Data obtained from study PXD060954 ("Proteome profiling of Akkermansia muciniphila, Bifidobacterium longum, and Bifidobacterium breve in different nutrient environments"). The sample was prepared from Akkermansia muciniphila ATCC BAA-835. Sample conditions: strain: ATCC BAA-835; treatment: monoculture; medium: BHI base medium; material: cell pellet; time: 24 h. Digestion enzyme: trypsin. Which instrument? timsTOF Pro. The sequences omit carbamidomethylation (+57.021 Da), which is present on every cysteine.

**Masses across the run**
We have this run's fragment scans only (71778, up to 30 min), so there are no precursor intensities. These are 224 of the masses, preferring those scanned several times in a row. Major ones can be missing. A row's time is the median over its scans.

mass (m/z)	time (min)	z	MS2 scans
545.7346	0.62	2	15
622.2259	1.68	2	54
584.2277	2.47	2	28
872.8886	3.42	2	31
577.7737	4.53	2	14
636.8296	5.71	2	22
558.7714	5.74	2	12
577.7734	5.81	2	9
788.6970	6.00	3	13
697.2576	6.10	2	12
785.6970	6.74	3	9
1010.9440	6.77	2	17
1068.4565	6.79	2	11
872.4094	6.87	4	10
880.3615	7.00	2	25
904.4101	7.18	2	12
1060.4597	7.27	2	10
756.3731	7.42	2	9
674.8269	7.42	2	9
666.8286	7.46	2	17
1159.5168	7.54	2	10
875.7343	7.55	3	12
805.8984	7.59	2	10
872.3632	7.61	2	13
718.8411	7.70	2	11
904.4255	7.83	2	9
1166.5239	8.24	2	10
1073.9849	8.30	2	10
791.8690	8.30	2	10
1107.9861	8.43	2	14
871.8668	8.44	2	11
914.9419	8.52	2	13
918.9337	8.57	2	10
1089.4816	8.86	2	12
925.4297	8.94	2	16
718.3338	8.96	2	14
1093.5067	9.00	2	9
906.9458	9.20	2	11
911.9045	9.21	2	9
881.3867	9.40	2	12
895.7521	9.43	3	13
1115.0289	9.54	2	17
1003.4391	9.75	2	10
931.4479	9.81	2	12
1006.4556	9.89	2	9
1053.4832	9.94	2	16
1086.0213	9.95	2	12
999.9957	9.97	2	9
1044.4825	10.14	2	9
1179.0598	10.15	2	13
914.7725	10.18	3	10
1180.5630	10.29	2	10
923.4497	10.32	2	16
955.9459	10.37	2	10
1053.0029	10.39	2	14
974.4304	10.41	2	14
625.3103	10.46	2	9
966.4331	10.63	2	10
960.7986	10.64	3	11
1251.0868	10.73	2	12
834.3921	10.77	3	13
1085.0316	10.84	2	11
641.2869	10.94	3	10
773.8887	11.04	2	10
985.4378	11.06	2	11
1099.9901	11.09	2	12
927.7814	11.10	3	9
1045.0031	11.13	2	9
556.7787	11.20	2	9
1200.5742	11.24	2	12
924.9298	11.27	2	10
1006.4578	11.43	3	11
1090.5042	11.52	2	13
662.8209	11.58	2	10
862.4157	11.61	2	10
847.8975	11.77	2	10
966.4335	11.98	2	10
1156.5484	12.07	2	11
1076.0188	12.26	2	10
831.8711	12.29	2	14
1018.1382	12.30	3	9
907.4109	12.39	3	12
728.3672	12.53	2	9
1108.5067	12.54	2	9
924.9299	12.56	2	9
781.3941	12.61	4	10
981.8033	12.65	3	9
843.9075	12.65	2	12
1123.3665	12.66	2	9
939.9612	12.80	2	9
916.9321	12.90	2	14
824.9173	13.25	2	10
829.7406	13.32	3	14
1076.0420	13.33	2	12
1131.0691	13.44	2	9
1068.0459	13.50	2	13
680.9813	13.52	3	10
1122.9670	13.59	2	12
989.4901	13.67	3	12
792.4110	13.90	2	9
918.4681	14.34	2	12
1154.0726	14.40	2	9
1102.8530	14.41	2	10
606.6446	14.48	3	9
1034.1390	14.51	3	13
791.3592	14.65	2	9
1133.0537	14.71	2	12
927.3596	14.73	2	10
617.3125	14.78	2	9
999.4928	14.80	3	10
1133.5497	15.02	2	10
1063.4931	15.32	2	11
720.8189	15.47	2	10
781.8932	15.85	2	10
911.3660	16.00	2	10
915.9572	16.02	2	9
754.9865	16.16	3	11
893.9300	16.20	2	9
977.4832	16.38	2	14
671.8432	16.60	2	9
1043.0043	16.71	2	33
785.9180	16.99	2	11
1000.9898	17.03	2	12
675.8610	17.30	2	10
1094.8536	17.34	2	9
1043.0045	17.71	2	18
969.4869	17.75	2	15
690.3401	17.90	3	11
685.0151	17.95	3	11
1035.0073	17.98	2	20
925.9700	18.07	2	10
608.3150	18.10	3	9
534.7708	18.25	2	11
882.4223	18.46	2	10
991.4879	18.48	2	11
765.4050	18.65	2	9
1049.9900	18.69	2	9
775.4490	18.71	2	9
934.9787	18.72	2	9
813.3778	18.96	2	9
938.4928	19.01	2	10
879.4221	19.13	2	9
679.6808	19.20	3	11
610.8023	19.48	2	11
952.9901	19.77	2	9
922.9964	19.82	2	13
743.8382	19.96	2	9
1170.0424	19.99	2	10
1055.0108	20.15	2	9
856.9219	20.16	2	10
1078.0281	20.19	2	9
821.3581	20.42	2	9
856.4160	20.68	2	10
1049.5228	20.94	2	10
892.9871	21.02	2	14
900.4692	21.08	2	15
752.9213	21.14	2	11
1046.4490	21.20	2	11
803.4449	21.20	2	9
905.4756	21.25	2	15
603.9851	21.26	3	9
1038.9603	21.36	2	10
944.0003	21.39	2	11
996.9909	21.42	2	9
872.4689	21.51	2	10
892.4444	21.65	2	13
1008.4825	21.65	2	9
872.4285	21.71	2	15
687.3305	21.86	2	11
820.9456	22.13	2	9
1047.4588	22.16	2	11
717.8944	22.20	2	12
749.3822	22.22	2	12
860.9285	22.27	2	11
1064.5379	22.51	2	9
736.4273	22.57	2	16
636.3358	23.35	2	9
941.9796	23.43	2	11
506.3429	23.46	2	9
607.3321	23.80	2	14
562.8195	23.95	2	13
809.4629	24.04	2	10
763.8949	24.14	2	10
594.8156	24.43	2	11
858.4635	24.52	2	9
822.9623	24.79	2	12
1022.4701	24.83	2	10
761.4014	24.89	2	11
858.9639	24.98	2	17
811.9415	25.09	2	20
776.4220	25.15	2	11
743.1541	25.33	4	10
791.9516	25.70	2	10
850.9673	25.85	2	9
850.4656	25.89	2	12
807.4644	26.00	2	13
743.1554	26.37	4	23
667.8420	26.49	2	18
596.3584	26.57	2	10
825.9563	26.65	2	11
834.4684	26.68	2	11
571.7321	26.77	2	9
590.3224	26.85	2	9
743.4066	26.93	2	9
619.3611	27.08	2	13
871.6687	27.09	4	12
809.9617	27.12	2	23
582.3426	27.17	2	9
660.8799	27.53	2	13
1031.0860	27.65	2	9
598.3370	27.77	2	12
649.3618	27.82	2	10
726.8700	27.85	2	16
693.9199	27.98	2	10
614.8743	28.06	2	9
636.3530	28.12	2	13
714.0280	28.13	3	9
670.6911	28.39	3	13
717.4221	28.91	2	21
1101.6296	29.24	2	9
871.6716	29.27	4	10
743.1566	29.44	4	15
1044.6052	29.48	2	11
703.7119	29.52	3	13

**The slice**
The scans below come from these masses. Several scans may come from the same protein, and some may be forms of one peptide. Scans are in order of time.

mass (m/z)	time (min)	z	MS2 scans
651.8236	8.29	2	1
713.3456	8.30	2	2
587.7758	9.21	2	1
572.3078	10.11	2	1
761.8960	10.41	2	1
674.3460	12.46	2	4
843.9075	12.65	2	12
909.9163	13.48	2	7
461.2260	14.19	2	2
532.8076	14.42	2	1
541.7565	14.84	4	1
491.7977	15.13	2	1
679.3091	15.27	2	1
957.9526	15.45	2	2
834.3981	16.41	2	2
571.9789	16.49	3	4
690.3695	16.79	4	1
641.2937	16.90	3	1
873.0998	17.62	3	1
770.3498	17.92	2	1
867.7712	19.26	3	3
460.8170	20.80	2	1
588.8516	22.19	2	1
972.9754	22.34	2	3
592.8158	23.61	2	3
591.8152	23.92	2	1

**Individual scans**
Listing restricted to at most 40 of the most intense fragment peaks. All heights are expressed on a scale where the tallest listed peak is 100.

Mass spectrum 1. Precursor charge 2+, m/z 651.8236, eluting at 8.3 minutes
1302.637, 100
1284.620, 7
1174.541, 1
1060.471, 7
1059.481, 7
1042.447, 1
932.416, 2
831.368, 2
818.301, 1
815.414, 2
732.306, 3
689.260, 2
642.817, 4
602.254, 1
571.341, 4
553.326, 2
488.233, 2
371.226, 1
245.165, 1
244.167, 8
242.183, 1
Rank 1: KLETVEDEDPK
Est. probability: 0.99
Close rivals: nothing close
Protein: Biopolymer transport protein ExbD/TolR (Amuc_0546, B2UP14)
Assignments:
1302.637, 100 (precursor)
1284.620, 7 (?)
1174.541, 1 (y10)
1060.471, 7 (?)
1059.481, 7 (b9)
1042.447, 1 (b9-NH3)
932.416, 2 (y8)
831.368, 2 (y7)
818.301, 1 (?)
815.414, 2 (b7)
732.306, 3 (y6)
689.260, 2 (?)
642.817, 4 (precursor-H2O^2)
602.254, 1 (?)
571.341, 4 (b5)
553.326, 2 (b5-H2O)
488.233, 2 (y4)
371.226, 1 (b3)
245.165, 1 (?)
244.167, 8 (y2)
242.183, 1 (b2)

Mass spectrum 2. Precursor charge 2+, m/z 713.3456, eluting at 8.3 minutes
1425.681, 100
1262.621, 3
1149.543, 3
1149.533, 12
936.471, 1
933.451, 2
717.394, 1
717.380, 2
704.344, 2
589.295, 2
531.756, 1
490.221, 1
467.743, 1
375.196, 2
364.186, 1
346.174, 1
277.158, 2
Rank 1: YISESEKVDAER
Est. probability: 0.99
Close rivals: nothing close
Protein: Uncharacterized protein (Amuc_0332, B2UMW5)
Assignments:
1425.681, 100 (precursor)
1262.621, 3 (y11)
1149.543, 3 (y10)
1149.533, 12 (?)
936.471, 1 (b8)
933.451, 2 (y8)
717.394, 1 (y6)
717.380, 2 (?)
704.344, 2 (precursor-H2O^2)
589.295, 2 (y5)
531.756, 1 (y9^2)
490.221, 1 (y4)
467.743, 1 (?)
375.196, 2 (y3)
364.186, 1 (b3)
346.174, 1 (b3-H2O)
277.158, 2 (b2)

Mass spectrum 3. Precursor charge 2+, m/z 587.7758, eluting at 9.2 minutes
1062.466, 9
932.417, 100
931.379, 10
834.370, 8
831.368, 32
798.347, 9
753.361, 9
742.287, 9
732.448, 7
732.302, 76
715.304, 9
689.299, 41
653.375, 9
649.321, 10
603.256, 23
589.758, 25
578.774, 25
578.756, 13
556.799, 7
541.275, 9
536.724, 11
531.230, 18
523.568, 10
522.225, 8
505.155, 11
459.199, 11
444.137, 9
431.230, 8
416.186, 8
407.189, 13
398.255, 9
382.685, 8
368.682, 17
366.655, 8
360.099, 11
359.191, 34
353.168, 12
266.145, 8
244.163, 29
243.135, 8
Relative to scan 1, this peptide measures about 128.10 Da lighter. The peaks in common include scan 1's y2, y6, y7 and y8. Moved by the same mass: scan 1's b3 to 243.135 (b2 here), b9 to 931.379 (b8 here).
Rank 1: LETVEDEDPK
Est. probability: 0.99
Close rivals: nothing close
Protein: Biopolymer transport protein ExbD/TolR (Amuc_0546, B2UP14)
Assignments:
1062.466, 9 (?)
932.417, 100 (y8)
931.379, 10 (b8)
834.370, 8 (?)
831.368, 32 (y7)
798.347, 9 (b7-H2O)
753.361, 9 (?)
742.287, 9 (?)
732.448, 7 (?)
732.302, 76 (y6)
715.304, 9 (?)
689.299, 41 (?)
653.375, 9 (?)
649.321, 10 (?)
603.256, 23 (y5)
589.758, 25 (?)
578.774, 25 (precursor-H2O^2)
578.756, 13 (?)
556.799, 7 (?)
541.275, 9 (?)
536.724, 11 (?)
531.230, 18 (y9^2)
523.568, 10 (?)
522.225, 8 (y9-H2O^2)
505.155, 11 (?)
459.199, 11 (?)
444.137, 9 (?)
431.230, 8 (?)
416.186, 8 (y7^2)
407.189, 13 (y7-H2O^2)
398.255, 9 (?)
382.685, 8 (?)
368.682, 17 (?)
366.655, 8 (y6^2)
360.099, 11 (internal DED)
359.191, 34 (y3)
353.168, 12 (?)
266.145, 8 (?)
244.163, 29 (y2)
243.135, 8 (b2)

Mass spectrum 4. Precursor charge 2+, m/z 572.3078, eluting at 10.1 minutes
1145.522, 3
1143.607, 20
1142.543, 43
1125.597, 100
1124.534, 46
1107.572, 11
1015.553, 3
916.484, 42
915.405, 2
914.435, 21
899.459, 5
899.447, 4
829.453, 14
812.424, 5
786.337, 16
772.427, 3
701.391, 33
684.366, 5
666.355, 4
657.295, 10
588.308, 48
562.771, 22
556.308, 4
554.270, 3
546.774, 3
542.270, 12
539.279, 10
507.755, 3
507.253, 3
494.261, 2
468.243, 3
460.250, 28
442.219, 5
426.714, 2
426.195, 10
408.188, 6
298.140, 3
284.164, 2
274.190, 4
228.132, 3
Rank 1: QVSQLQGEVR
Est. probability: 0.99
Close rivals: nothing close
Protein: Uncharacterized protein (Amuc_1426, B2UKX5)
Assignments:
1145.522, 3 (?)
1143.607, 20 (precursor)
1142.543, 43 (?)
1125.597, 100 (?)
1124.534, 46 (?)
1107.572, 11 (?)
1015.553, 3 (y9)
916.484, 42 (y8)
915.405, 2 (?)
914.435, 21 (?)
899.459, 5 (y8-NH3)
899.447, 4 (?)
829.453, 14 (y7)
812.424, 5 (y7-NH3)
786.337, 16 (?)
772.427, 3 (?)
701.391, 33 (y6)
684.366, 5 (b6)
666.355, 4 (b6-H2O)
657.295, 10 (?)
588.308, 48 (y5)
562.771, 22 (?)
556.308, 4 (b5)
554.270, 3 (?)
546.774, 3 (?)
542.270, 12 (?)
539.279, 10 (b5-NH3)
507.755, 3 (?)
507.253, 3 (?)
494.261, 2 (?)
468.243, 3 (?)
460.250, 28 (y4)
442.219, 5 (?)
426.714, 2 (?)
426.195, 10 (b4-NH3)
408.188, 6 (?)
298.140, 3 (b3-NH3)
284.164, 2 (?)
274.190, 4 (y2)
228.132, 3 (b2)
Likely also present: EVKEDGYFR, 2+, precursor 571.78. Ions: y4 542.270, y5 657.295, y6 786.337, y7 914.435

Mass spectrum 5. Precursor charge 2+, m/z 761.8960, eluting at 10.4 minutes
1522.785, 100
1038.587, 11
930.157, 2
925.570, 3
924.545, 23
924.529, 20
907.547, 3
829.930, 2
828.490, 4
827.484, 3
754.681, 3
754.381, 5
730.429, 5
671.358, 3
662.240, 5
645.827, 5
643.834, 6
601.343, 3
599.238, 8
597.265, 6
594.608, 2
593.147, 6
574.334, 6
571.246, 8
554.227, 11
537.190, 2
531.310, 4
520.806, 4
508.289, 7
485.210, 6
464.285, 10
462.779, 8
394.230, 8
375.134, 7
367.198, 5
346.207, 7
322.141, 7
Rank 1: no reliable match

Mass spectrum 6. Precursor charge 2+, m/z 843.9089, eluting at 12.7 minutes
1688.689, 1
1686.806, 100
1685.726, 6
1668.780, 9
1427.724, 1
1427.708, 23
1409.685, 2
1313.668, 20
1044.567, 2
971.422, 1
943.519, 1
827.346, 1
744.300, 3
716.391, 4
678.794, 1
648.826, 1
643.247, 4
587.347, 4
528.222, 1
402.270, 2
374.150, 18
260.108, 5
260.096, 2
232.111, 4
Rank 1: no peptide assigned

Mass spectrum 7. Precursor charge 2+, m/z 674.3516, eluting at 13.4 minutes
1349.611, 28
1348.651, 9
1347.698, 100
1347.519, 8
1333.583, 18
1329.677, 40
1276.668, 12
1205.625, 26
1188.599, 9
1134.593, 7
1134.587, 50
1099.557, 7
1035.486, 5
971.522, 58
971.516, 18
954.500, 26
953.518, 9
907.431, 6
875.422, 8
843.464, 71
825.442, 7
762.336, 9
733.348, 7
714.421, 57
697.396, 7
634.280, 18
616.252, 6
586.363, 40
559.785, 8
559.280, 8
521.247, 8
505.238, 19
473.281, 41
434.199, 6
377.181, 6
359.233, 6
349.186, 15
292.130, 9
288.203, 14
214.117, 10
Rank 1: AAAYQEQINAIR
Est. probability: 0.99
Close rivals: nothing close
Protein: Uncharacterized protein (Amuc_1426, B2UKX5)
Assignments:
1349.611, 28 (?)
1348.651, 9 (?)
1347.698, 100 (precursor)
1347.519, 8 (?)
1333.583, 18 (?)
1329.677, 40 (?)
1276.668, 12 (y11)
1205.625, 26 (y10)
1188.599, 9 (y10-NH3)
1134.593, 7 (y9)
1134.587, 50 (?)
1099.557, 7 (?)
1035.486, 5 (?)
971.522, 58 (y8)
971.516, 18 (?)
954.500, 26 (y8-NH3)
953.518, 9 (y8-H2O)
907.431, 6 (?)
875.422, 8 (b8)
843.464, 71 (y7)
825.442, 7 (y7-H2O)
762.336, 9 (b7)
733.348, 7 (?)
714.421, 57 (y6)
697.396, 7 (y6-NH3)
634.280, 18 (b6)
616.252, 6 (?)
586.363, 40 (y5)
559.785, 8 (y9-NH3^2 iso1)
559.280, 8 (y9-NH3^2)
521.247, 8 (?)
505.238, 19 (b5)
473.281, 41 (y4)
434.199, 6 (internal AAYQ)
377.181, 6 (b4)
359.233, 6 (y3)
349.186, 15 (a4)
292.130, 9 (internal YQ)
288.203, 14 (y2)
214.117, 10 (b3)

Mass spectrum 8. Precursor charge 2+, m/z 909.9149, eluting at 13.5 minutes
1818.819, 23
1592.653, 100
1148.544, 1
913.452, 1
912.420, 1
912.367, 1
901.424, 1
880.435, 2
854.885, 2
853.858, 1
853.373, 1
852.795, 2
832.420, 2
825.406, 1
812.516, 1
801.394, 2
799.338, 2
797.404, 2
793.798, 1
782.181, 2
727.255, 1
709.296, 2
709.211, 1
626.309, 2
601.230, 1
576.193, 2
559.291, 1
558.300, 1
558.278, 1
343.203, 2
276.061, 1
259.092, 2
Rank 1: no peptide assigned

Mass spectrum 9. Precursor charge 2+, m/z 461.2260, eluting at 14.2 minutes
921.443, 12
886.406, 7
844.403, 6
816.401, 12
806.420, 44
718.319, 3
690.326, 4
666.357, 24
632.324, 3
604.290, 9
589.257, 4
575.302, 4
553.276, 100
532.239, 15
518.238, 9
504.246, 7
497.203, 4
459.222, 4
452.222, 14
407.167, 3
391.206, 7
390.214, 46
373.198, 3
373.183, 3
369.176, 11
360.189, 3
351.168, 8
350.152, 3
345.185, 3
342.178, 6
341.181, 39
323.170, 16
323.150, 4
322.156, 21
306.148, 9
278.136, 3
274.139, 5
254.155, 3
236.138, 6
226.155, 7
Rank 1: DGT(-h2o)IYWGK
Est. probability: 0.70
Close rivals: D(-h2o)GTIYWGK (0.15)
These differ only in where the modification sits.
Protein: Biopolymer transport protein ExbD/TolR (Amuc_0546, B2UP14)
Assignments (best match):
921.443, 12 (precursor)
886.406, 7 (?)
844.403, 6 (?)
816.401, 12 (?)
806.420, 44 (y7)
718.319, 3 (b6)
690.326, 4 (a6)
666.357, 24 (y5)
632.324, 3 (?)
604.290, 9 (?)
589.257, 4 (?)
575.302, 4 (?)
553.276, 100 (y4)
532.239, 15 (b5)
518.238, 9 (?)
504.246, 7 (a5)
497.203, 4 (?)
459.222, 4 (?)
452.222, 14 (precursor-H2O^2)
407.167, 3 (?)
391.206, 7 (?)
390.214, 46 (y3)
373.198, 3 (?)
373.183, 3 (y3-NH3)
369.176, 11 (b4)
360.189, 3 (internal T(-h2o)IY)
351.168, 8 (b4-H2O)
350.152, 3 (internal YW)
345.185, 3 (?)
342.178, 6 (internal T(-h2o)IY-H2O)
341.181, 39 (a4)
323.170, 16 (?)
323.150, 4 (?)
322.156, 21 (internal YW-CO)
306.148, 9 (?)
278.136, 3 (?)
274.139, 5 (?)
254.155, 3 (?)
236.138, 6 (?)
226.155, 7 (?)

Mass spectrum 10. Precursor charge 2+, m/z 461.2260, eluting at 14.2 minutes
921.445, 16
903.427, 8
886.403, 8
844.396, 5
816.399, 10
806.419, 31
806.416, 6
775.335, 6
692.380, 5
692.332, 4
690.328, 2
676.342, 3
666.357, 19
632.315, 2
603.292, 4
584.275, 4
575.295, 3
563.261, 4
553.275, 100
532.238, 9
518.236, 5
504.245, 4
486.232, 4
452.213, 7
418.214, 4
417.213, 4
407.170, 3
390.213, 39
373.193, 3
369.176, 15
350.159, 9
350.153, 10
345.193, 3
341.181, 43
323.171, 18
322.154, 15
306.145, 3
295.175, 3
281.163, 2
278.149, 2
Rank 1: DGT(-h2o)IYWGK
Est. probability: 0.70
Close rivals: D(-h2o)GTIYWGK (0.15)
These differ only in where the modification sits.
Protein: Biopolymer transport protein ExbD/TolR (Amuc_0546, B2UP14)
Assignments (best match):
921.445, 16 (precursor)
903.427, 8 (?)
886.403, 8 (?)
844.396, 5 (?)
816.399, 10 (?)
806.419, 31 (y7)
806.416, 6 (?)
775.335, 6 (b7)
692.380, 5 (?)
692.332, 4 (?)
690.328, 2 (?)
676.342, 3 (?)
666.357, 19 (y5)
632.315, 2 (?)
603.292, 4 (?)
584.275, 4 (?)
575.295, 3 (?)
563.261, 4 (?)
553.275, 100 (y4)
532.238, 9 (b5)
518.236, 5 (?)
504.245, 4 (a5)
486.232, 4 (?)
452.213, 7 (?)
418.214, 4 (?)
417.213, 4 (internal GT(-h2o)IY)
407.170, 3 (internal YWG)
390.213, 39 (y3)
373.193, 3 (?)
369.176, 15 (b4)
350.159, 9 (?)
350.153, 10 (?)
345.193, 3 (?)
341.181, 43 (a4)
323.171, 18 (?)
322.154, 15 (?)
306.145, 3 (?)
295.175, 3 (?)
281.163, 2 (?)
278.149, 2 (?)

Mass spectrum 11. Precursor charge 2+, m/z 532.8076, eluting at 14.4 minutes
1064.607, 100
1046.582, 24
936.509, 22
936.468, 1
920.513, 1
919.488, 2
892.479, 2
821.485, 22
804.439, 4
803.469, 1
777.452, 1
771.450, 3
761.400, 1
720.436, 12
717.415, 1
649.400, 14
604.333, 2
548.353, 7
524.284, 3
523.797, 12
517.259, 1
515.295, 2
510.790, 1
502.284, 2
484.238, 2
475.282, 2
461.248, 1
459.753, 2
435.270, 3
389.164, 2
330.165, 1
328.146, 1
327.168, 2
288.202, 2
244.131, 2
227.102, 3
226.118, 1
Rank 1: KDTATLFIR
Est. probability: 0.99
Close rivals: nothing close
Protein: Uncharacterized protein (Amuc_0332, B2UMW5)
Assignments:
1064.607, 100 (precursor)
1046.582, 24 (?)
936.509, 22 (y8)
936.468, 1 (?)
920.513, 1 (?)
919.488, 2 (y8-NH3)
892.479, 2 (?)
821.485, 22 (y7)
804.439, 4 (?)
803.469, 1 (y7-H2O)
777.452, 1 (?)
771.450, 3 (?)
761.400, 1 (?)
720.436, 12 (y6)
717.415, 1 (?)
649.400, 14 (y5)
604.333, 2 (?)
548.353, 7 (y4)
524.284, 3 (?)
523.797, 12 (precursor-H2O^2)
517.259, 1 (b5)
515.295, 2 (?)
510.790, 1 (?)
502.284, 2 (?)
484.238, 2 (?)
475.282, 2 (?)
461.248, 1 (?)
459.753, 2 (y8-H2O^2)
435.270, 3 (y3)
389.164, 2 (internal DTAT)
330.165, 1 (?)
328.146, 1 (b3-NH3)
327.168, 2 (b3-H2O)
288.202, 2 (y2)
244.131, 2 (b2)
227.102, 3 (b2-NH3)
226.118, 1 (b2-H2O)

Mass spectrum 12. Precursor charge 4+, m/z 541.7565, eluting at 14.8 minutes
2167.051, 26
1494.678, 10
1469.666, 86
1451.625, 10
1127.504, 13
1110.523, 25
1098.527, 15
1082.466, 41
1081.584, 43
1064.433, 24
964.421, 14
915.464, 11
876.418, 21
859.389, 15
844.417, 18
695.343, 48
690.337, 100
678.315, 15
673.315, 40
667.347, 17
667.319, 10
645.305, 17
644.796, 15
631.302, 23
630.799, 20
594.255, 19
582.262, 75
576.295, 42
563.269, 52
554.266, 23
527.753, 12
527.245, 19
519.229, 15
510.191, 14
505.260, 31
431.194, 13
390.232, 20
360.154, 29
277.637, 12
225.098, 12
Rank 1: NKDSHIPFDAYWNADDKK
Est. probability: 0.99
Close rivals: nothing close
Protein: DUF3313 domain-containing protein (Amuc_2147, B2UPS7)
Assignments:
2167.051, 26 (?)
1494.678, 10 (?)
1469.666, 86 (y12)
1451.625, 10 (?)
1127.504, 13 (?)
1110.523, 25 (y9)
1098.527, 15 (?)
1082.466, 41 (?)
1081.584, 43 (?)
1064.433, 24 (?)
964.421, 14 (?)
915.464, 11 (?)
876.418, 21 (y7)
859.389, 15 (y7-NH3)
844.417, 18 (?)
695.343, 48 (b6)
690.337, 100 (y6)
678.315, 15 (b6-NH3)
673.315, 40 (b17^3)
667.347, 17 (a6)
667.319, 10 (?)
645.305, 17 (?)
644.796, 15 (b11^2)
631.302, 23 (?)
630.799, 20 (?)
594.255, 19 (internal PFDAY)
582.262, 75 (b5)
576.295, 42 (y5)
563.269, 52 (b10^2)
554.266, 23 (b10-H2O^2)
527.753, 12 (b9^2)
527.245, 19 (?)
519.229, 15 (b9-NH3^2)
510.191, 14 (?)
505.260, 31 (y4)
431.194, 13 (internal PFDA)
390.232, 20 (y3)
360.154, 29 (internal PFD)
277.637, 12 (?)
225.098, 12 (internal SH)

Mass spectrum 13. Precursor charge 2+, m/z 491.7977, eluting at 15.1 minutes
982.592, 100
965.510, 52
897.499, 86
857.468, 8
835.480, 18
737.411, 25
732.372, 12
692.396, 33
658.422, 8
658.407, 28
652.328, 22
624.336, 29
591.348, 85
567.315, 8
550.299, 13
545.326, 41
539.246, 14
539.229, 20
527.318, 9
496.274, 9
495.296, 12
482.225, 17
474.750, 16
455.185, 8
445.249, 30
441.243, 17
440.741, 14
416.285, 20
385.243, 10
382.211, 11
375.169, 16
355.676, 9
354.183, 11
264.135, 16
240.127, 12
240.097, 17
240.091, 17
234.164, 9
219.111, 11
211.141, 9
Rank 1: LT(-h2o)QIEGIVK
Est. probability: 0.85
Close rivals: nothing close
Protein: Uncharacterized protein (Amuc_0332, B2UMW5)
Assignments:
982.592, 100 (precursor)
965.510, 52 (?)
897.499, 86 (?)
857.468, 8 (?)
835.480, 18 (?)
737.411, 25 (b7)
732.372, 12 (?)
692.396, 33 (?)
658.422, 8 (?)
658.407, 28 (y6)
652.328, 22 (?)
624.336, 29 (b6)
591.348, 85 (?)
567.315, 8 (b5)
550.299, 13 (?)
545.326, 41 (y5)
539.246, 14 (?)
539.229, 20 (?)
527.318, 9 (y5-H2O)
496.274, 9 (?)
495.296, 12 (?)
482.225, 17 (?)
474.750, 16 (?)
455.185, 8 (?)
445.249, 30 (?)
441.243, 17 (?)
440.741, 14 (?)
416.285, 20 (y4)
385.243, 10 (?)
382.211, 11 (?)
375.169, 16 (?)
355.676, 9 (?)
354.183, 11 (?)
264.135, 16 (?)
240.127, 12 (?)
240.097, 17 (?)
240.091, 17 (?)
234.164, 9 (?)
219.111, 11 (?)
211.141, 9 (?)

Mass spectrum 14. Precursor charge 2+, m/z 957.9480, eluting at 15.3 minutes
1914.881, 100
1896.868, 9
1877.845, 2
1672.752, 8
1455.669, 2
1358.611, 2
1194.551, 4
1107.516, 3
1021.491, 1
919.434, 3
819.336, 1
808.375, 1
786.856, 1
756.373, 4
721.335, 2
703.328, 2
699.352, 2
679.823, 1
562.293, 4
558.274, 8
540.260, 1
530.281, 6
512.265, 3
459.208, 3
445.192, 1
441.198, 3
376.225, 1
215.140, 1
Rank 1: EITDVYSSTYGHWTQK
Est. probability: 0.99
Close rivals: nothing close
Protein: DUF3313 domain-containing protein (Amuc_2147, B2UPS7)
Assignments:
1914.881, 100 (precursor)
1896.868, 9 (?)
1877.845, 2 (?)
1672.752, 8 (y14)
1455.669, 2 (?)
1358.611, 2 (?)
1194.551, 4 (y10)
1107.516, 3 (y9)
1021.491, 1 (?)
919.434, 3 (y7)
819.336, 1 (?)
808.375, 1 (b7)
786.856, 1 (?)
756.373, 4 (y6)
721.335, 2 (b6)
703.328, 2 (b6-H2O)
699.352, 2 (y5)
679.823, 1 (?)
562.293, 4 (y4)
558.274, 8 (b5)
540.260, 1 (b5-H2O)
530.281, 6 (a5)
512.265, 3 (?)
459.208, 3 (b4)
445.192, 1 (?)
441.198, 3 (b4-H2O)
376.225, 1 (y3)
215.140, 1 (a2)

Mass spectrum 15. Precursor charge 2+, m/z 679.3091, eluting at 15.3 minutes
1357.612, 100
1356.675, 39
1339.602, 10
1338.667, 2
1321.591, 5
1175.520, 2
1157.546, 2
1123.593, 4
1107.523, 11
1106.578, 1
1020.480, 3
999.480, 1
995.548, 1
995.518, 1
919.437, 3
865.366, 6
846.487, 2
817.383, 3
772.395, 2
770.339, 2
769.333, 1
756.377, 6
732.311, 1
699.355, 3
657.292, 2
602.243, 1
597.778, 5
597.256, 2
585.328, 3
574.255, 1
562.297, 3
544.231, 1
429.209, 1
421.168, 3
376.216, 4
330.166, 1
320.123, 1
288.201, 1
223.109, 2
Against scan 14, this peptide measures about 557.28 Da lighter. Shared peaks include scan 14's y3, y4, y5, y6, y7 and y9.
Rank 1: YSSTYGHWTQK
Est. probability: 0.99
Close rivals: nothing close
Protein: DUF3313 domain-containing protein (Amuc_2147, B2UPS7)
Assignments:
1357.612, 100 (precursor)
1356.675, 39 (?)
1339.602, 10 (?)
1338.667, 2 (?)
1321.591, 5 (?)
1175.520, 2 (?)
1157.546, 2 (?)
1123.593, 4 (?)
1107.523, 11 (y9)
1106.578, 1 (?)
1020.480, 3 (y8)
999.480, 1 (?)
995.548, 1 (?)
995.518, 1 (?)
919.437, 3 (y7)
865.366, 6 (?)
846.487, 2 (?)
817.383, 3 (?)
772.395, 2 (?)
770.339, 2 (?)
769.333, 1 (?)
756.377, 6 (y6)
732.311, 1 (?)
699.355, 3 (y5)
657.292, 2 (?)
602.243, 1 (b5)
597.778, 5 (y10^2)
597.256, 2 (b10-H2O^2)
585.328, 3 (?)
574.255, 1 (?)
562.297, 3 (y4)
544.231, 1 (?)
429.209, 1 (?)
421.168, 3 (b4-H2O)
376.216, 4 (y3)
330.166, 1 (?)
320.123, 1 (b3-H2O)
288.201, 1 (?)
223.109, 2 (a2)

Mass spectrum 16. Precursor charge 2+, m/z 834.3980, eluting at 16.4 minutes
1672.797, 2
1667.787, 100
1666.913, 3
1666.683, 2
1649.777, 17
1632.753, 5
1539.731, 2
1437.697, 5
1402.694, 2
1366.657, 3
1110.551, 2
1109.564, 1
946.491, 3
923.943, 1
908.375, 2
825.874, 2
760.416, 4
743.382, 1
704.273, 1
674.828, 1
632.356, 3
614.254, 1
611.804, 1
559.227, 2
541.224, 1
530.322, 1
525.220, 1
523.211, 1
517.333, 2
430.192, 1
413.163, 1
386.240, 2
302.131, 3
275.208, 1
Rank 1: ETAEQYWQDLEKK
Est. probability: 0.99
Close rivals: nothing close
Protein: Uncharacterized protein (Amuc_1426, B2UKX5)
Assignments:
1672.797, 2 (?)
1667.787, 100 (precursor)
1666.913, 3 (?)
1666.683, 2 (?)
1649.777, 17 (?)
1632.753, 5 (?)
1539.731, 2 (?)
1437.697, 5 (y11)
1402.694, 2 (?)
1366.657, 3 (y10)
1110.551, 2 (?)
1109.564, 1 (y8)
946.491, 3 (y7)
923.943, 1 (?)
908.375, 2 (b7)
825.874, 2 (precursor-NH3^2)
760.416, 4 (y6)
743.382, 1 (y6-NH3)
704.273, 1 (b6-H2O)
674.828, 1 (y10-H2O^2)
632.356, 3 (y5)
614.254, 1 (?)
611.804, 1 (?)
559.227, 2 (b5)
541.224, 1 (b5-H2O)
530.322, 1 (?)
525.220, 1 (?)
523.211, 1 (?)
517.333, 2 (y4)
430.192, 1 (internal TAEQ)
413.163, 1 (b4-H2O)
386.240, 2 (y3-H2O)
302.131, 3 (b3)
275.208, 1 (y2)

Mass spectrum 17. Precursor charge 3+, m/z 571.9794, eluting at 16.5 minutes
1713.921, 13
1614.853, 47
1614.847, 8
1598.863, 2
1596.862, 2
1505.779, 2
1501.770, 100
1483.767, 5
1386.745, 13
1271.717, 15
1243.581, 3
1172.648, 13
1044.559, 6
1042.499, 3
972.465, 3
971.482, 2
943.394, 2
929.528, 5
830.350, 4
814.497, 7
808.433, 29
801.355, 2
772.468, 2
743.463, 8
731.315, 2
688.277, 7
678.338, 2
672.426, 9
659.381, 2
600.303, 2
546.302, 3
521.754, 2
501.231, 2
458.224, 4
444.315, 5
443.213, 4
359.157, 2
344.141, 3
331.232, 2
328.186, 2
Rank 1: unknown
Some peaks fit a peptide that may have been co-isolated: VLDDVKDNAAVEIAIK, 3+, precursor 571.65. Ions: b3 328.186, y3 331.232, b4 443.213, y4 444.315, y6 672.426, y7 743.463

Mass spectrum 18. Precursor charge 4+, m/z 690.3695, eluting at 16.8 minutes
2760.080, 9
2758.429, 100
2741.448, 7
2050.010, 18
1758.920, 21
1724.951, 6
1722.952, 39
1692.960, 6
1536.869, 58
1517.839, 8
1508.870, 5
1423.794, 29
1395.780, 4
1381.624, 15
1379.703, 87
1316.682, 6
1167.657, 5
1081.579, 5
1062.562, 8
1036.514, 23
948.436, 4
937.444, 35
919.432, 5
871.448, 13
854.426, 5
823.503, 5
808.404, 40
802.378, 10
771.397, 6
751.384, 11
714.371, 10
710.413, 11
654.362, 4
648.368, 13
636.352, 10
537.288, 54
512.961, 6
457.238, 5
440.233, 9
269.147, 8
Rank 1: KQEASAVGTKPVVQLWVEGDVPHQR
Est. probability: 0.99
Close rivals: nothing close
Protein: Biopolymer transport protein ExbD/TolR (Amuc_0546, B2UP14)
Assignments:
2760.080, 9 (?)
2758.429, 100 (?)
2741.448, 7 (?)
2050.010, 18 (?)
1758.920, 21 (y15)
1724.951, 6 (?)
1722.952, 39 (b16)
1692.960, 6 (?)
1536.869, 58 (b15)
1517.839, 8 (?)
1508.870, 5 (a15)
1423.794, 29 (b14)
1395.780, 4 (?)
1381.624, 15 (?)
1379.703, 87 (?)
1316.682, 6 (?)
1167.657, 5 (?)
1081.579, 5 (?)
1062.562, 8 (?)
1036.514, 23 (y9)
948.436, 4 (?)
937.444, 35 (y8)
919.432, 5 (y8-H2O)
871.448, 13 (y15-NH3^2)
854.426, 5 (b9-H2O)
823.503, 5 (?)
808.404, 40 (y7)
802.378, 10 (?)
771.397, 6 (b8)
751.384, 11 (y6)
714.371, 10 (b7)
710.413, 11 (?)
654.362, 4 (?)
648.368, 13 (b13^2)
636.352, 10 (y5)
537.288, 54 (y4)
512.961, 6 (b15^3)
457.238, 5 (b4)
440.233, 9 (y3)
269.147, 8 (y4^2)

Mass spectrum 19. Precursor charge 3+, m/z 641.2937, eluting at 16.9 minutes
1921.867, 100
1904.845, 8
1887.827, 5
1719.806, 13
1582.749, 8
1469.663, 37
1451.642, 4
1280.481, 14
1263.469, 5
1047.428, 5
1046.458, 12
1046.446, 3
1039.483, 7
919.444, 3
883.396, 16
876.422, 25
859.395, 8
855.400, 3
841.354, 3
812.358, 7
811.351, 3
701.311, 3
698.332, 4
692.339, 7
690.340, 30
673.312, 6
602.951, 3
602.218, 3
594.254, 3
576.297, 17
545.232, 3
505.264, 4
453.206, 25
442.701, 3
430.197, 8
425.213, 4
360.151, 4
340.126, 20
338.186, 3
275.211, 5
Compared with scan 12, this peptide measures about 242.14 Da lighter. The peaks in common include scan 12's y4, y5, y6, y7 and y12. Shifted by that mass: that scan's b5 to 340.126 (b3 here), b6 to 453.206 (b4 here).
Rank 1: DSHIPFDAYWNADDKK
Est. probability: 0.99
Close rivals: nothing close
Protein: DUF3313 domain-containing protein (Amuc_2147, B2UPS7)
Assignments:
1921.867, 100 (precursor)
1904.845, 8 (?)
1887.827, 5 (?)
1719.806, 13 (y14)
1582.749, 8 (y13)
1469.663, 37 (y12)
1451.642, 4 (y12-H2O)
1280.481, 14 (?)
1263.469, 5 (?)
1047.428, 5 (?)
1046.458, 12 (b9)
1046.446, 3 (?)
1039.483, 7 (y8)
919.444, 3 (?)
883.396, 16 (b8)
876.422, 25 (y7)
859.395, 8 (y7-NH3)
855.400, 3 (a8)
841.354, 3 (?)
812.358, 7 (b7)
811.351, 3 (?)
701.311, 3 (?)
698.332, 4 (?)
692.339, 7 (?)
690.340, 30 (y6)
673.312, 6 (y6-NH3)
602.951, 3 (y15^3)
602.218, 3 (?)
594.254, 3 (internal PFDAY)
576.297, 17 (y5)
545.232, 3 (?)
505.264, 4 (y4)
453.206, 25 (b4)
442.701, 3 (?)
430.197, 8 (y7-NH3^2)
425.213, 4 (a4)
360.151, 4 (?)
340.126, 20 (b3)
338.186, 3 (?)
275.211, 5 (y2)

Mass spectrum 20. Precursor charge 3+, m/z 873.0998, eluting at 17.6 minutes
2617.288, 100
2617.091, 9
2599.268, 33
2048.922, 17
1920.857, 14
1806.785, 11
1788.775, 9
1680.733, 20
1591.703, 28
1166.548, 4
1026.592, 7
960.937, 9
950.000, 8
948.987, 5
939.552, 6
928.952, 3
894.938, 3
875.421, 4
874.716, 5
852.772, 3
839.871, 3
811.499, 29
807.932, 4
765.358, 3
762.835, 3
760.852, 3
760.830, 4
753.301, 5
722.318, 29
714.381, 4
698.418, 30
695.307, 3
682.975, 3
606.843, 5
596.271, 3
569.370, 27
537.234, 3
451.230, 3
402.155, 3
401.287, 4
Rank 1: KLDM(ox)SMPGQSVSENASQIEPALIR
Est. probability: 0.45
Close rivals: KLDMSM(ox)PGQSVSENASQIEPALIR (0.40)
These differ only in where the modification sits.
Protein: Biopolymer transport protein ExbD/TolR (Amuc_0546, B2UP14)
Assignments (best match):
2617.288, 100 (precursor)
2617.091, 9 (?)
2599.268, 33 (?)
2048.922, 17 (b19)
1920.857, 14 (?)
1806.785, 11 (b17)
1788.775, 9 (b17-H2O)
1680.733, 20 (?)
1591.703, 28 (b15)
1166.548, 4 (?)
1026.592, 7 (y9)
960.937, 9 (?)
950.000, 8 (?)
948.987, 5 (?)
939.552, 6 (y8)
928.952, 3 (?)
894.938, 3 (?)
875.421, 4 (?)
874.716, 5 (?)
852.772, 3 (?)
839.871, 3 (b16^2)
811.499, 29 (y7)
807.932, 4 (?)
765.358, 3 (?)
762.835, 3 (?)
760.852, 3 (?)
760.830, 4 (b14^2)
753.301, 5 (?)
722.318, 29 (b6)
714.381, 4 (y13^2)
698.418, 30 (y6)
695.307, 3 (b13-NH3^2)
682.975, 3 (?)
606.843, 5 (?)
596.271, 3 (?)
569.370, 27 (y5)
537.234, 3 (b10-H2O^2)
451.230, 3 (?)
402.155, 3 (?)
401.287, 4 (y3)

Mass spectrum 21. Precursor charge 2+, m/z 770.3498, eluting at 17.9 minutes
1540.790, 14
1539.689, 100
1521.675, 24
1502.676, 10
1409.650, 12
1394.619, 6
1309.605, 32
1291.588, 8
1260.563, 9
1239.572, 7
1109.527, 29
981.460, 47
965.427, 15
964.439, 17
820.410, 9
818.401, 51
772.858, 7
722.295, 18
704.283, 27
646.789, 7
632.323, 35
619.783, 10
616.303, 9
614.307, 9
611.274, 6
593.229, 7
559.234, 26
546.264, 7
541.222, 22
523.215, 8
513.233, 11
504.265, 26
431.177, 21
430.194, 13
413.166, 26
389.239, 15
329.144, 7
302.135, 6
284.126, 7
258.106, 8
Compared with scan 16, this peptide measures about 128.10 Da lighter. The peaks in common include scan 16's b3 and b5. Moved by the same mass: that scan's y4 to 389.239 (y3 here), y5 to 504.265 (y4 here), y6 to 632.323 (y5 here), y7 to 818.401 (y6 here), y8 to 981.460 (y7 here).
Rank 1: ETAEQYWQDLEK
Est. probability: 0.99
Close rivals: nothing close
Protein: Uncharacterized protein (Amuc_1426, B2UKX5)
Assignments:
1540.790, 14 (?)
1539.689, 100 (precursor)
1521.675, 24 (?)
1502.676, 10 (?)
1409.650, 12 (?)
1394.619, 6 (?)
1309.605, 32 (y10)
1291.588, 8 (y10-H2O)
1260.563, 9 (?)
1239.572, 7 (?)
1109.527, 29 (y8)
981.460, 47 (y7)
965.427, 15 (?)
964.439, 17 (y7-NH3)
820.410, 9 (?)
818.401, 51 (y6)
772.858, 7 (?)
722.295, 18 (b6)
704.283, 27 (b6-H2O)
646.789, 7 (y10-NH3^2)
632.323, 35 (y5)
619.783, 10 (y9^2)
616.303, 9 (?)
614.307, 9 (y5-H2O)
611.274, 6 (y9-NH3^2)
593.229, 7 (?)
559.234, 26 (b5)
546.264, 7 (y8-H2O^2)
541.222, 22 (b5-H2O)
523.215, 8 (?)
513.233, 11 (?)
504.265, 26 (y4)
431.177, 21 (b4)
430.194, 13 (internal TAEQ)
413.166, 26 (b4-H2O)
389.239, 15 (y3)
329.144, 7 (internal AEQ)
302.135, 6 (b3)
284.126, 7 (b3-H2O)
258.106, 8 (internal EQ)

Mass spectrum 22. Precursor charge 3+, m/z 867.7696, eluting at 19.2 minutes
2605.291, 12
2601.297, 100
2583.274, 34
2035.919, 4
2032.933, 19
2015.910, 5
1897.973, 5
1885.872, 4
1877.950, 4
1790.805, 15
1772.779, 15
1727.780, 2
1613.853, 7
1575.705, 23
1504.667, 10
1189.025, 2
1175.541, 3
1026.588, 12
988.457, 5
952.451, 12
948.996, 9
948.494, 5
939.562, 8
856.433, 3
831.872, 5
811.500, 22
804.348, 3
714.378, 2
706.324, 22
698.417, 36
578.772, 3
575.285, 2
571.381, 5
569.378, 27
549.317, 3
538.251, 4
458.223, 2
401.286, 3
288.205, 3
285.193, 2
Rank 1: KLDMSMPGQSVSENASQIEPALIR
Est. probability: 0.99
Close rivals: nothing close
Protein: Biopolymer transport protein ExbD/TolR (Amuc_0546, B2UP14)
Assignments:
2605.291, 12 (?)
2601.297, 100 (precursor)
2583.274, 34 (?)
2035.919, 4 (?)
2032.933, 19 (b19)
2015.910, 5 (b19-NH3)
1897.973, 5 (?)
1885.872, 4 (b18-H2O)
1877.950, 4 (y18-H2O)
1790.805, 15 (b17)
1772.779, 15 (b17-H2O)
1727.780, 2 (?)
1613.853, 7 (y15)
1575.705, 23 (b15)
1504.667, 10 (b14)
1189.025, 2 (?)
1175.541, 3 (?)
1026.588, 12 (y9)
988.457, 5 (b9)
952.451, 12 (b18^2)
948.996, 9 (y18^2 iso1)
948.494, 5 (y18^2)
939.562, 8 (y8)
856.433, 3 (?)
831.872, 5 (b16^2)
811.500, 22 (y7)
804.348, 3 (?)
714.378, 2 (y13^2)
706.324, 22 (b6)
698.417, 36 (y6)
578.772, 3 (b11-H2O^2)
575.285, 2 (b5)
571.381, 5 (?)
569.378, 27 (y5)
549.317, 3 (y10^2)
538.251, 4 (b10^2)
458.223, 2 (internal SQIE)
401.286, 3 (y3)
288.205, 3 (y2)
285.193, 2 (y5^2)

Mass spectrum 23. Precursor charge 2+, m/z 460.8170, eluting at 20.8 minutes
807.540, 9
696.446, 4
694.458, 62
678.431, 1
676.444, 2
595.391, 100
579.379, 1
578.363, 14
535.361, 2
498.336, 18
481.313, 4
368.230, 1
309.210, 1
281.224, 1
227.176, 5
Rank 1: IIVPPIIR
Est. probability: 0.99
Close rivals: nothing close
Protein: Uncharacterized protein (Amuc_1426, B2UKX5)
Assignments:
807.540, 9 (y7)
696.446, 4 (?)
694.458, 62 (y6)
678.431, 1 (?)
676.444, 2 (?)
595.391, 100 (y5)
579.379, 1 (?)
578.363, 14 (y5-NH3)
535.361, 2 (?)
498.336, 18 (y4)
481.313, 4 (y4-NH3)
368.230, 1 (?)
309.210, 1 (?)
281.224, 1 (?)
227.176, 5 (b2)

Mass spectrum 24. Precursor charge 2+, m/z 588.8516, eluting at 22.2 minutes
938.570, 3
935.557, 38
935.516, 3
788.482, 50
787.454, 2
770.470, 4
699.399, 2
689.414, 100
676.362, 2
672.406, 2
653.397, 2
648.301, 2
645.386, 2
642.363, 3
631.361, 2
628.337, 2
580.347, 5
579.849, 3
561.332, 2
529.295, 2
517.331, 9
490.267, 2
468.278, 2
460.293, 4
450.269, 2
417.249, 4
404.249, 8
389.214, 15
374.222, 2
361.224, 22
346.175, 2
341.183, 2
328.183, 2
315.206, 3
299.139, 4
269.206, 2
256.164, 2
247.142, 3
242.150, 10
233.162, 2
Rank 1: AGIFVTALSGIK
Est. probability: 0.90
Close rivals: nothing close
Protein: DUF3313 domain-containing protein (Amuc_2147, B2UPS7)
Assignments:
938.570, 3 (?)
935.557, 38 (y9)
935.516, 3 (?)
788.482, 50 (y8)
787.454, 2 (?)
770.470, 4 (y8-H2O)
699.399, 2 (?)
689.414, 100 (y7)
676.362, 2 (?)
672.406, 2 (?)
653.397, 2 (?)
648.301, 2 (?)
645.386, 2 (?)
642.363, 3 (b7-H2O)
631.361, 2 (?)
628.337, 2 (?)
580.347, 5 (precursor-NH3^2)
579.849, 3 (precursor-H2O^2)
561.332, 2 (?)
529.295, 2 (?)
517.331, 9 (y5)
490.267, 2 (?)
468.278, 2 (y9^2)
460.293, 4 (?)
450.269, 2 (?)
417.249, 4 (internal GIFV)
404.249, 8 (y4)
389.214, 15 (b4)
374.222, 2 (?)
361.224, 22 (a4)
346.175, 2 (?)
341.183, 2 (?)
328.183, 2 (?)
315.206, 3 (?)
299.139, 4 (?)
269.206, 2 (?)
256.164, 2 (?)
247.142, 3 (internal FV)
242.150, 10 (b3)
233.162, 2 (?)

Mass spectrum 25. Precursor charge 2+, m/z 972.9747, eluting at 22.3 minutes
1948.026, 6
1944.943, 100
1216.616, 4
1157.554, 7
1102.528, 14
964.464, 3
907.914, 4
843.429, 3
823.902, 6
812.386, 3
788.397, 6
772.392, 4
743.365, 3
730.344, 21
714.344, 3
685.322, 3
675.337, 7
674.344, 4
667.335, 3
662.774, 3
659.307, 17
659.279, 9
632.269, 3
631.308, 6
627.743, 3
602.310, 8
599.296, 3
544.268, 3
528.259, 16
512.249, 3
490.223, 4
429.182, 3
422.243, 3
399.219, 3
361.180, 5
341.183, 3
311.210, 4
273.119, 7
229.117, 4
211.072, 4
Rank 1: VEAEVMALQWNALEADR
Est. probability: 0.99
Close rivals: nothing close
Protein: Uncharacterized protein (Amuc_1426, B2UKX5)
Assignments:
1948.026, 6 (?)
1944.943, 100 (precursor)
1216.616, 4 (?)
1157.554, 7 (b10)
1102.528, 14 (y9)
964.464, 3 (precursor-NH3^2)
907.914, 4 (?)
843.429, 3 (b8)
823.902, 6 (?)
812.386, 3 (?)
788.397, 6 (y7)
772.392, 4 (?)
743.365, 3 (?)
730.344, 21 (b7)
714.344, 3 (?)
685.322, 3 (?)
675.337, 7 (?)
674.344, 4 (y6)
667.335, 3 (?)
662.774, 3 (?)
659.307, 17 (b6)
659.279, 9 (?)
632.269, 3 (?)
631.308, 6 (a6)
627.743, 3 (?)
602.310, 8 (?)
599.296, 3 (y10-H2O^2)
544.268, 3 (?)
528.259, 16 (b5)
512.249, 3 (?)
490.223, 4 (y4)
429.182, 3 (?)
422.243, 3 (?)
399.219, 3 (?)
361.180, 5 (y3)
341.183, 3 (?)
311.210, 4 (?)
273.119, 7 (y2-NH3)
229.117, 4 (b2)
211.072, 4 (?)

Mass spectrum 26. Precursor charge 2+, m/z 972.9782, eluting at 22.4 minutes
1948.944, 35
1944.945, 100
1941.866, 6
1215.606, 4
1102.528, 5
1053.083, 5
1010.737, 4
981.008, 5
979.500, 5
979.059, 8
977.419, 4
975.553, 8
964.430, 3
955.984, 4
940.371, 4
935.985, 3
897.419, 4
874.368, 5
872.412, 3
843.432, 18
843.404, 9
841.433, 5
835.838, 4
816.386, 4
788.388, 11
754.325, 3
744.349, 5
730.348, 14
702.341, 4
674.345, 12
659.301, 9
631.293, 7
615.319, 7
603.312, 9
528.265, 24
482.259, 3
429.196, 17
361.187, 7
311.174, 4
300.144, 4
Same precursor as scan 25 and at about the same time. Recurring here: that scan's b5, b6, b7, b8, y3, y6, y7 and y9.
Rank 1: VEAEVMALQWNALEADR
Est. probability: 0.99
Close rivals: nothing close
Protein: Uncharacterized protein (Amuc_1426, B2UKX5)
Assignments:
1948.944, 35 (?)
1944.945, 100 (precursor)
1941.866, 6 (?)
1215.606, 4 (y10)
1102.528, 5 (y9)
1053.083, 5 (?)
1010.737, 4 (?)
981.008, 5 (?)
979.500, 5 (?)
979.059, 8 (?)
977.419, 4 (?)
975.553, 8 (?)
964.430, 3 (?)
955.984, 4 (?)
940.371, 4 (?)
935.985, 3 (?)
897.419, 4 (?)
874.368, 5 (?)
872.412, 3 (?)
843.432, 18 (b8)
843.404, 9 (?)
841.433, 5 (?)
835.838, 4 (?)
816.386, 4 (?)
788.388, 11 (y7)
754.325, 3 (?)
744.349, 5 (?)
730.348, 14 (b7)
702.341, 4 (?)
674.345, 12 (y6)
659.301, 9 (b6)
631.293, 7 (?)
615.319, 7 (?)
603.312, 9 (y5)
528.265, 24 (b5)
482.259, 3 (?)
429.196, 17 (b4)
361.187, 7 (y3)
311.174, 4 (?)
300.144, 4 (?)

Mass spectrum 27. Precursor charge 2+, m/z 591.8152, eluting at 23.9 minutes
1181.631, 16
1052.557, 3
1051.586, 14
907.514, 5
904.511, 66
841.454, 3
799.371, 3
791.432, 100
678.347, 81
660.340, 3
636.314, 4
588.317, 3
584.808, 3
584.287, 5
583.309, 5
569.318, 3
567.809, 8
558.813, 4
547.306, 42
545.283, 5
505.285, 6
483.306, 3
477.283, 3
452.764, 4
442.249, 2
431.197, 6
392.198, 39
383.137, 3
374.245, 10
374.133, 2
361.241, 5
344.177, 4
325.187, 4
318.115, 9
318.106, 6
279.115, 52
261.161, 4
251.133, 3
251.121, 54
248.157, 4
Rank 1: MFLLMGELTK
Est. probability: 0.99
Close rivals: nothing close
Protein: Uncharacterized protein (Amuc_1426, B2UKX5)
Assignments:
1181.631, 16 (?)
1052.557, 3 (?)
1051.586, 14 (y9)
907.514, 5 (?)
904.511, 66 (y8)
841.454, 3 (?)
799.371, 3 (?)
791.432, 100 (y7)
678.347, 81 (y6)
660.340, 3 (y6-H2O)
636.314, 4 (b5)
588.317, 3 (?)
584.808, 3 (?)
584.287, 5 (?)
583.309, 5 (precursor-NH3^2)
569.318, 3 (?)
567.809, 8 (?)
558.813, 4 (?)
547.306, 42 (y5)
545.283, 5 (?)
505.285, 6 (b4)
483.306, 3 (?)
477.283, 3 (?)
452.764, 4 (y8^2)
442.249, 2 (?)
431.197, 6 (internal LMGE)
392.198, 39 (b3)
383.137, 3 (?)
374.245, 10 (internal FLL)
374.133, 2 (?)
361.241, 5 (y3)
344.177, 4 (internal ELT)
325.187, 4 (?)
318.115, 9 (?)
318.106, 6 (?)
279.115, 52 (b2)
261.161, 4 (internal FL)
251.133, 3 (?)
251.121, 54 (a2)
248.157, 4 (y2)

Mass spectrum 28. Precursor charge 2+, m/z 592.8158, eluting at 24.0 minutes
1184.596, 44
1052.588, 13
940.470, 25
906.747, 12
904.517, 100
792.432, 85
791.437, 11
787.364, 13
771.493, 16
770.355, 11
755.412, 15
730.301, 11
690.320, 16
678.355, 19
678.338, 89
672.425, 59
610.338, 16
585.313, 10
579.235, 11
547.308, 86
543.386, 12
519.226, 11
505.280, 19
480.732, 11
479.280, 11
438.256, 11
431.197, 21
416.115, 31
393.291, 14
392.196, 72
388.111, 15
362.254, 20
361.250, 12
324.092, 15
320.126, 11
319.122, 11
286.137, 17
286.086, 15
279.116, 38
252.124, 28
Rank 1: MFLLMGELTK via the M+2 peak
Est. probability: 0.99
Close rivals: nothing close
Protein: Uncharacterized protein (Amuc_1426, B2UKX5)
Assignments:
1184.596, 44 (?)
1052.588, 13 (?)
940.470, 25 (?)
906.747, 12 (?)
904.517, 100 (y8)
792.432, 85 (?)
791.437, 11 (y7)
787.364, 13 (?)
771.493, 16 (?)
770.355, 11 (?)
755.412, 15 (?)
730.301, 11 (?)
690.320, 16 (?)
678.355, 19 (y6)
678.338, 89 (?)
672.425, 59 (?)
610.338, 16 (?)
585.313, 10 (?)
579.235, 11 (?)
547.308, 86 (y5)
543.386, 12 (?)
519.226, 11 (?)
505.280, 19 (b4)
480.732, 11 (?)
479.280, 11 (?)
438.256, 11 (?)
431.197, 21 (internal LMGE)
416.115, 31 (?)
393.291, 14 (?)
392.196, 72 (b3)
388.111, 15 (?)
362.254, 20 (?)
361.250, 12 (y3)
324.092, 15 (?)
320.126, 11 (?)
319.122, 11 (?)
286.137, 17 (?)
286.086, 15 (?)
279.116, 38 (b2)
252.124, 28 (?)

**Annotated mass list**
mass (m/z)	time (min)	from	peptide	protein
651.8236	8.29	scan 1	KLETVEDEDPK	Biopolymer transport protein ExbD/TolR (B2UP14)
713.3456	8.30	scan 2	YISESEKVDAER	Uncharacterized protein (B2UMW5)
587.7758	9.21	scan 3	LETVEDEDPK	Biopolymer transport protein ExbD/TolR (B2UP14)
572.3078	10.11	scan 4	QVSQLQGEVR	Uncharacterized protein (B2UKX5)
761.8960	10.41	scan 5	no label	-
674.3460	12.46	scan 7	AAAYQEQINAIR	Uncharacterized protein (B2UKX5)
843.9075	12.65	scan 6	no label	-
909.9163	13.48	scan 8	no label	-
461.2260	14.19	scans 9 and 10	DGT(-h2o)IYWGK (site uncertain)	Biopolymer transport protein ExbD/TolR (B2UP14)
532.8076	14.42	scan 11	KDTATLFIR	Uncharacterized protein (B2UMW5)
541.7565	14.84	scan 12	NKDSHIPFDAYWNADDKK	DUF3313 domain-containing protein (B2UPS7)
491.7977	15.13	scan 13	LT(-h2o)QIEGIVK	Uncharacterized protein (B2UMW5)
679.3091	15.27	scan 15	YSSTYGHWTQK	DUF3313 domain-containing protein (B2UPS7)
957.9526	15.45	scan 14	EITDVYSSTYGHWTQK	DUF3313 domain-containing protein (B2UPS7)
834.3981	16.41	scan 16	ETAEQYWQDLEKK	Uncharacterized protein (B2UKX5)
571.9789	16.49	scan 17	no label	-
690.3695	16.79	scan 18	KQEASAVGTKPVVQLWVEGDVPHQR	Biopolymer transport protein ExbD/TolR (B2UP14)
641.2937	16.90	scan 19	DSHIPFDAYWNADDKK	DUF3313 domain-containing protein (B2UPS7)
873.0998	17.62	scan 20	KLDM(ox)SMPGQSVSENASQIEPALIR (site uncertain)	Biopolymer transport protein ExbD/TolR (B2UP14)
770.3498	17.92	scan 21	ETAEQYWQDLEK	Uncharacterized protein (B2UKX5)
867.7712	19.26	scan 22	KLDMSMPGQSVSENASQIEPALIR	Biopolymer transport protein ExbD/TolR (B2UP14)
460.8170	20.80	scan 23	IIVPPIIR	Uncharacterized protein (B2UKX5)
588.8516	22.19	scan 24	AGIFVTALSGIK	DUF3313 domain-containing protein (B2UPS7)
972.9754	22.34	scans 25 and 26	VEAEVMALQWNALEADR	Uncharacterized protein (B2UKX5)
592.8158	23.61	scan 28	MFLLMGELTK via the M+2 peak	Uncharacterized protein (B2UKX5)
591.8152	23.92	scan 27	MFLLMGELTK	Uncharacterized protein (B2UKX5)

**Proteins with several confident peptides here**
- Scans 1, 3, 9, 10, 18, 20 and 22: 5 peptides of Biopolymer transport protein ExbD/TolR (Amuc_0546, B2UP14). These scans cover residues 6-16, 44-67, 71-78 and 104-128 of its 152 residues.
- Scans 2, 11 and 13: 3 peptides of Uncharacterized protein (Amuc_0332, B2UMW5). These scans cover residues 22-30, 75-83 and 102-113 of its 149 residues.
- Scans 4, 7, 16, 21, 23, 25, 26, 27 and 28: 7 peptides of Uncharacterized protein (Amuc_1426, B2UKX5). These scans cover residues 128-154, 168-179, 183-195, 213-222 and 233-240 of its 277 residues.
- Scans 12, 14, 15, 19 and 24: 5 peptides of DUF3313 domain-containing protein (Amuc_2147, B2UPS7). These scans cover residues 45-62, 153-164 and 229-244 of its 252 residues.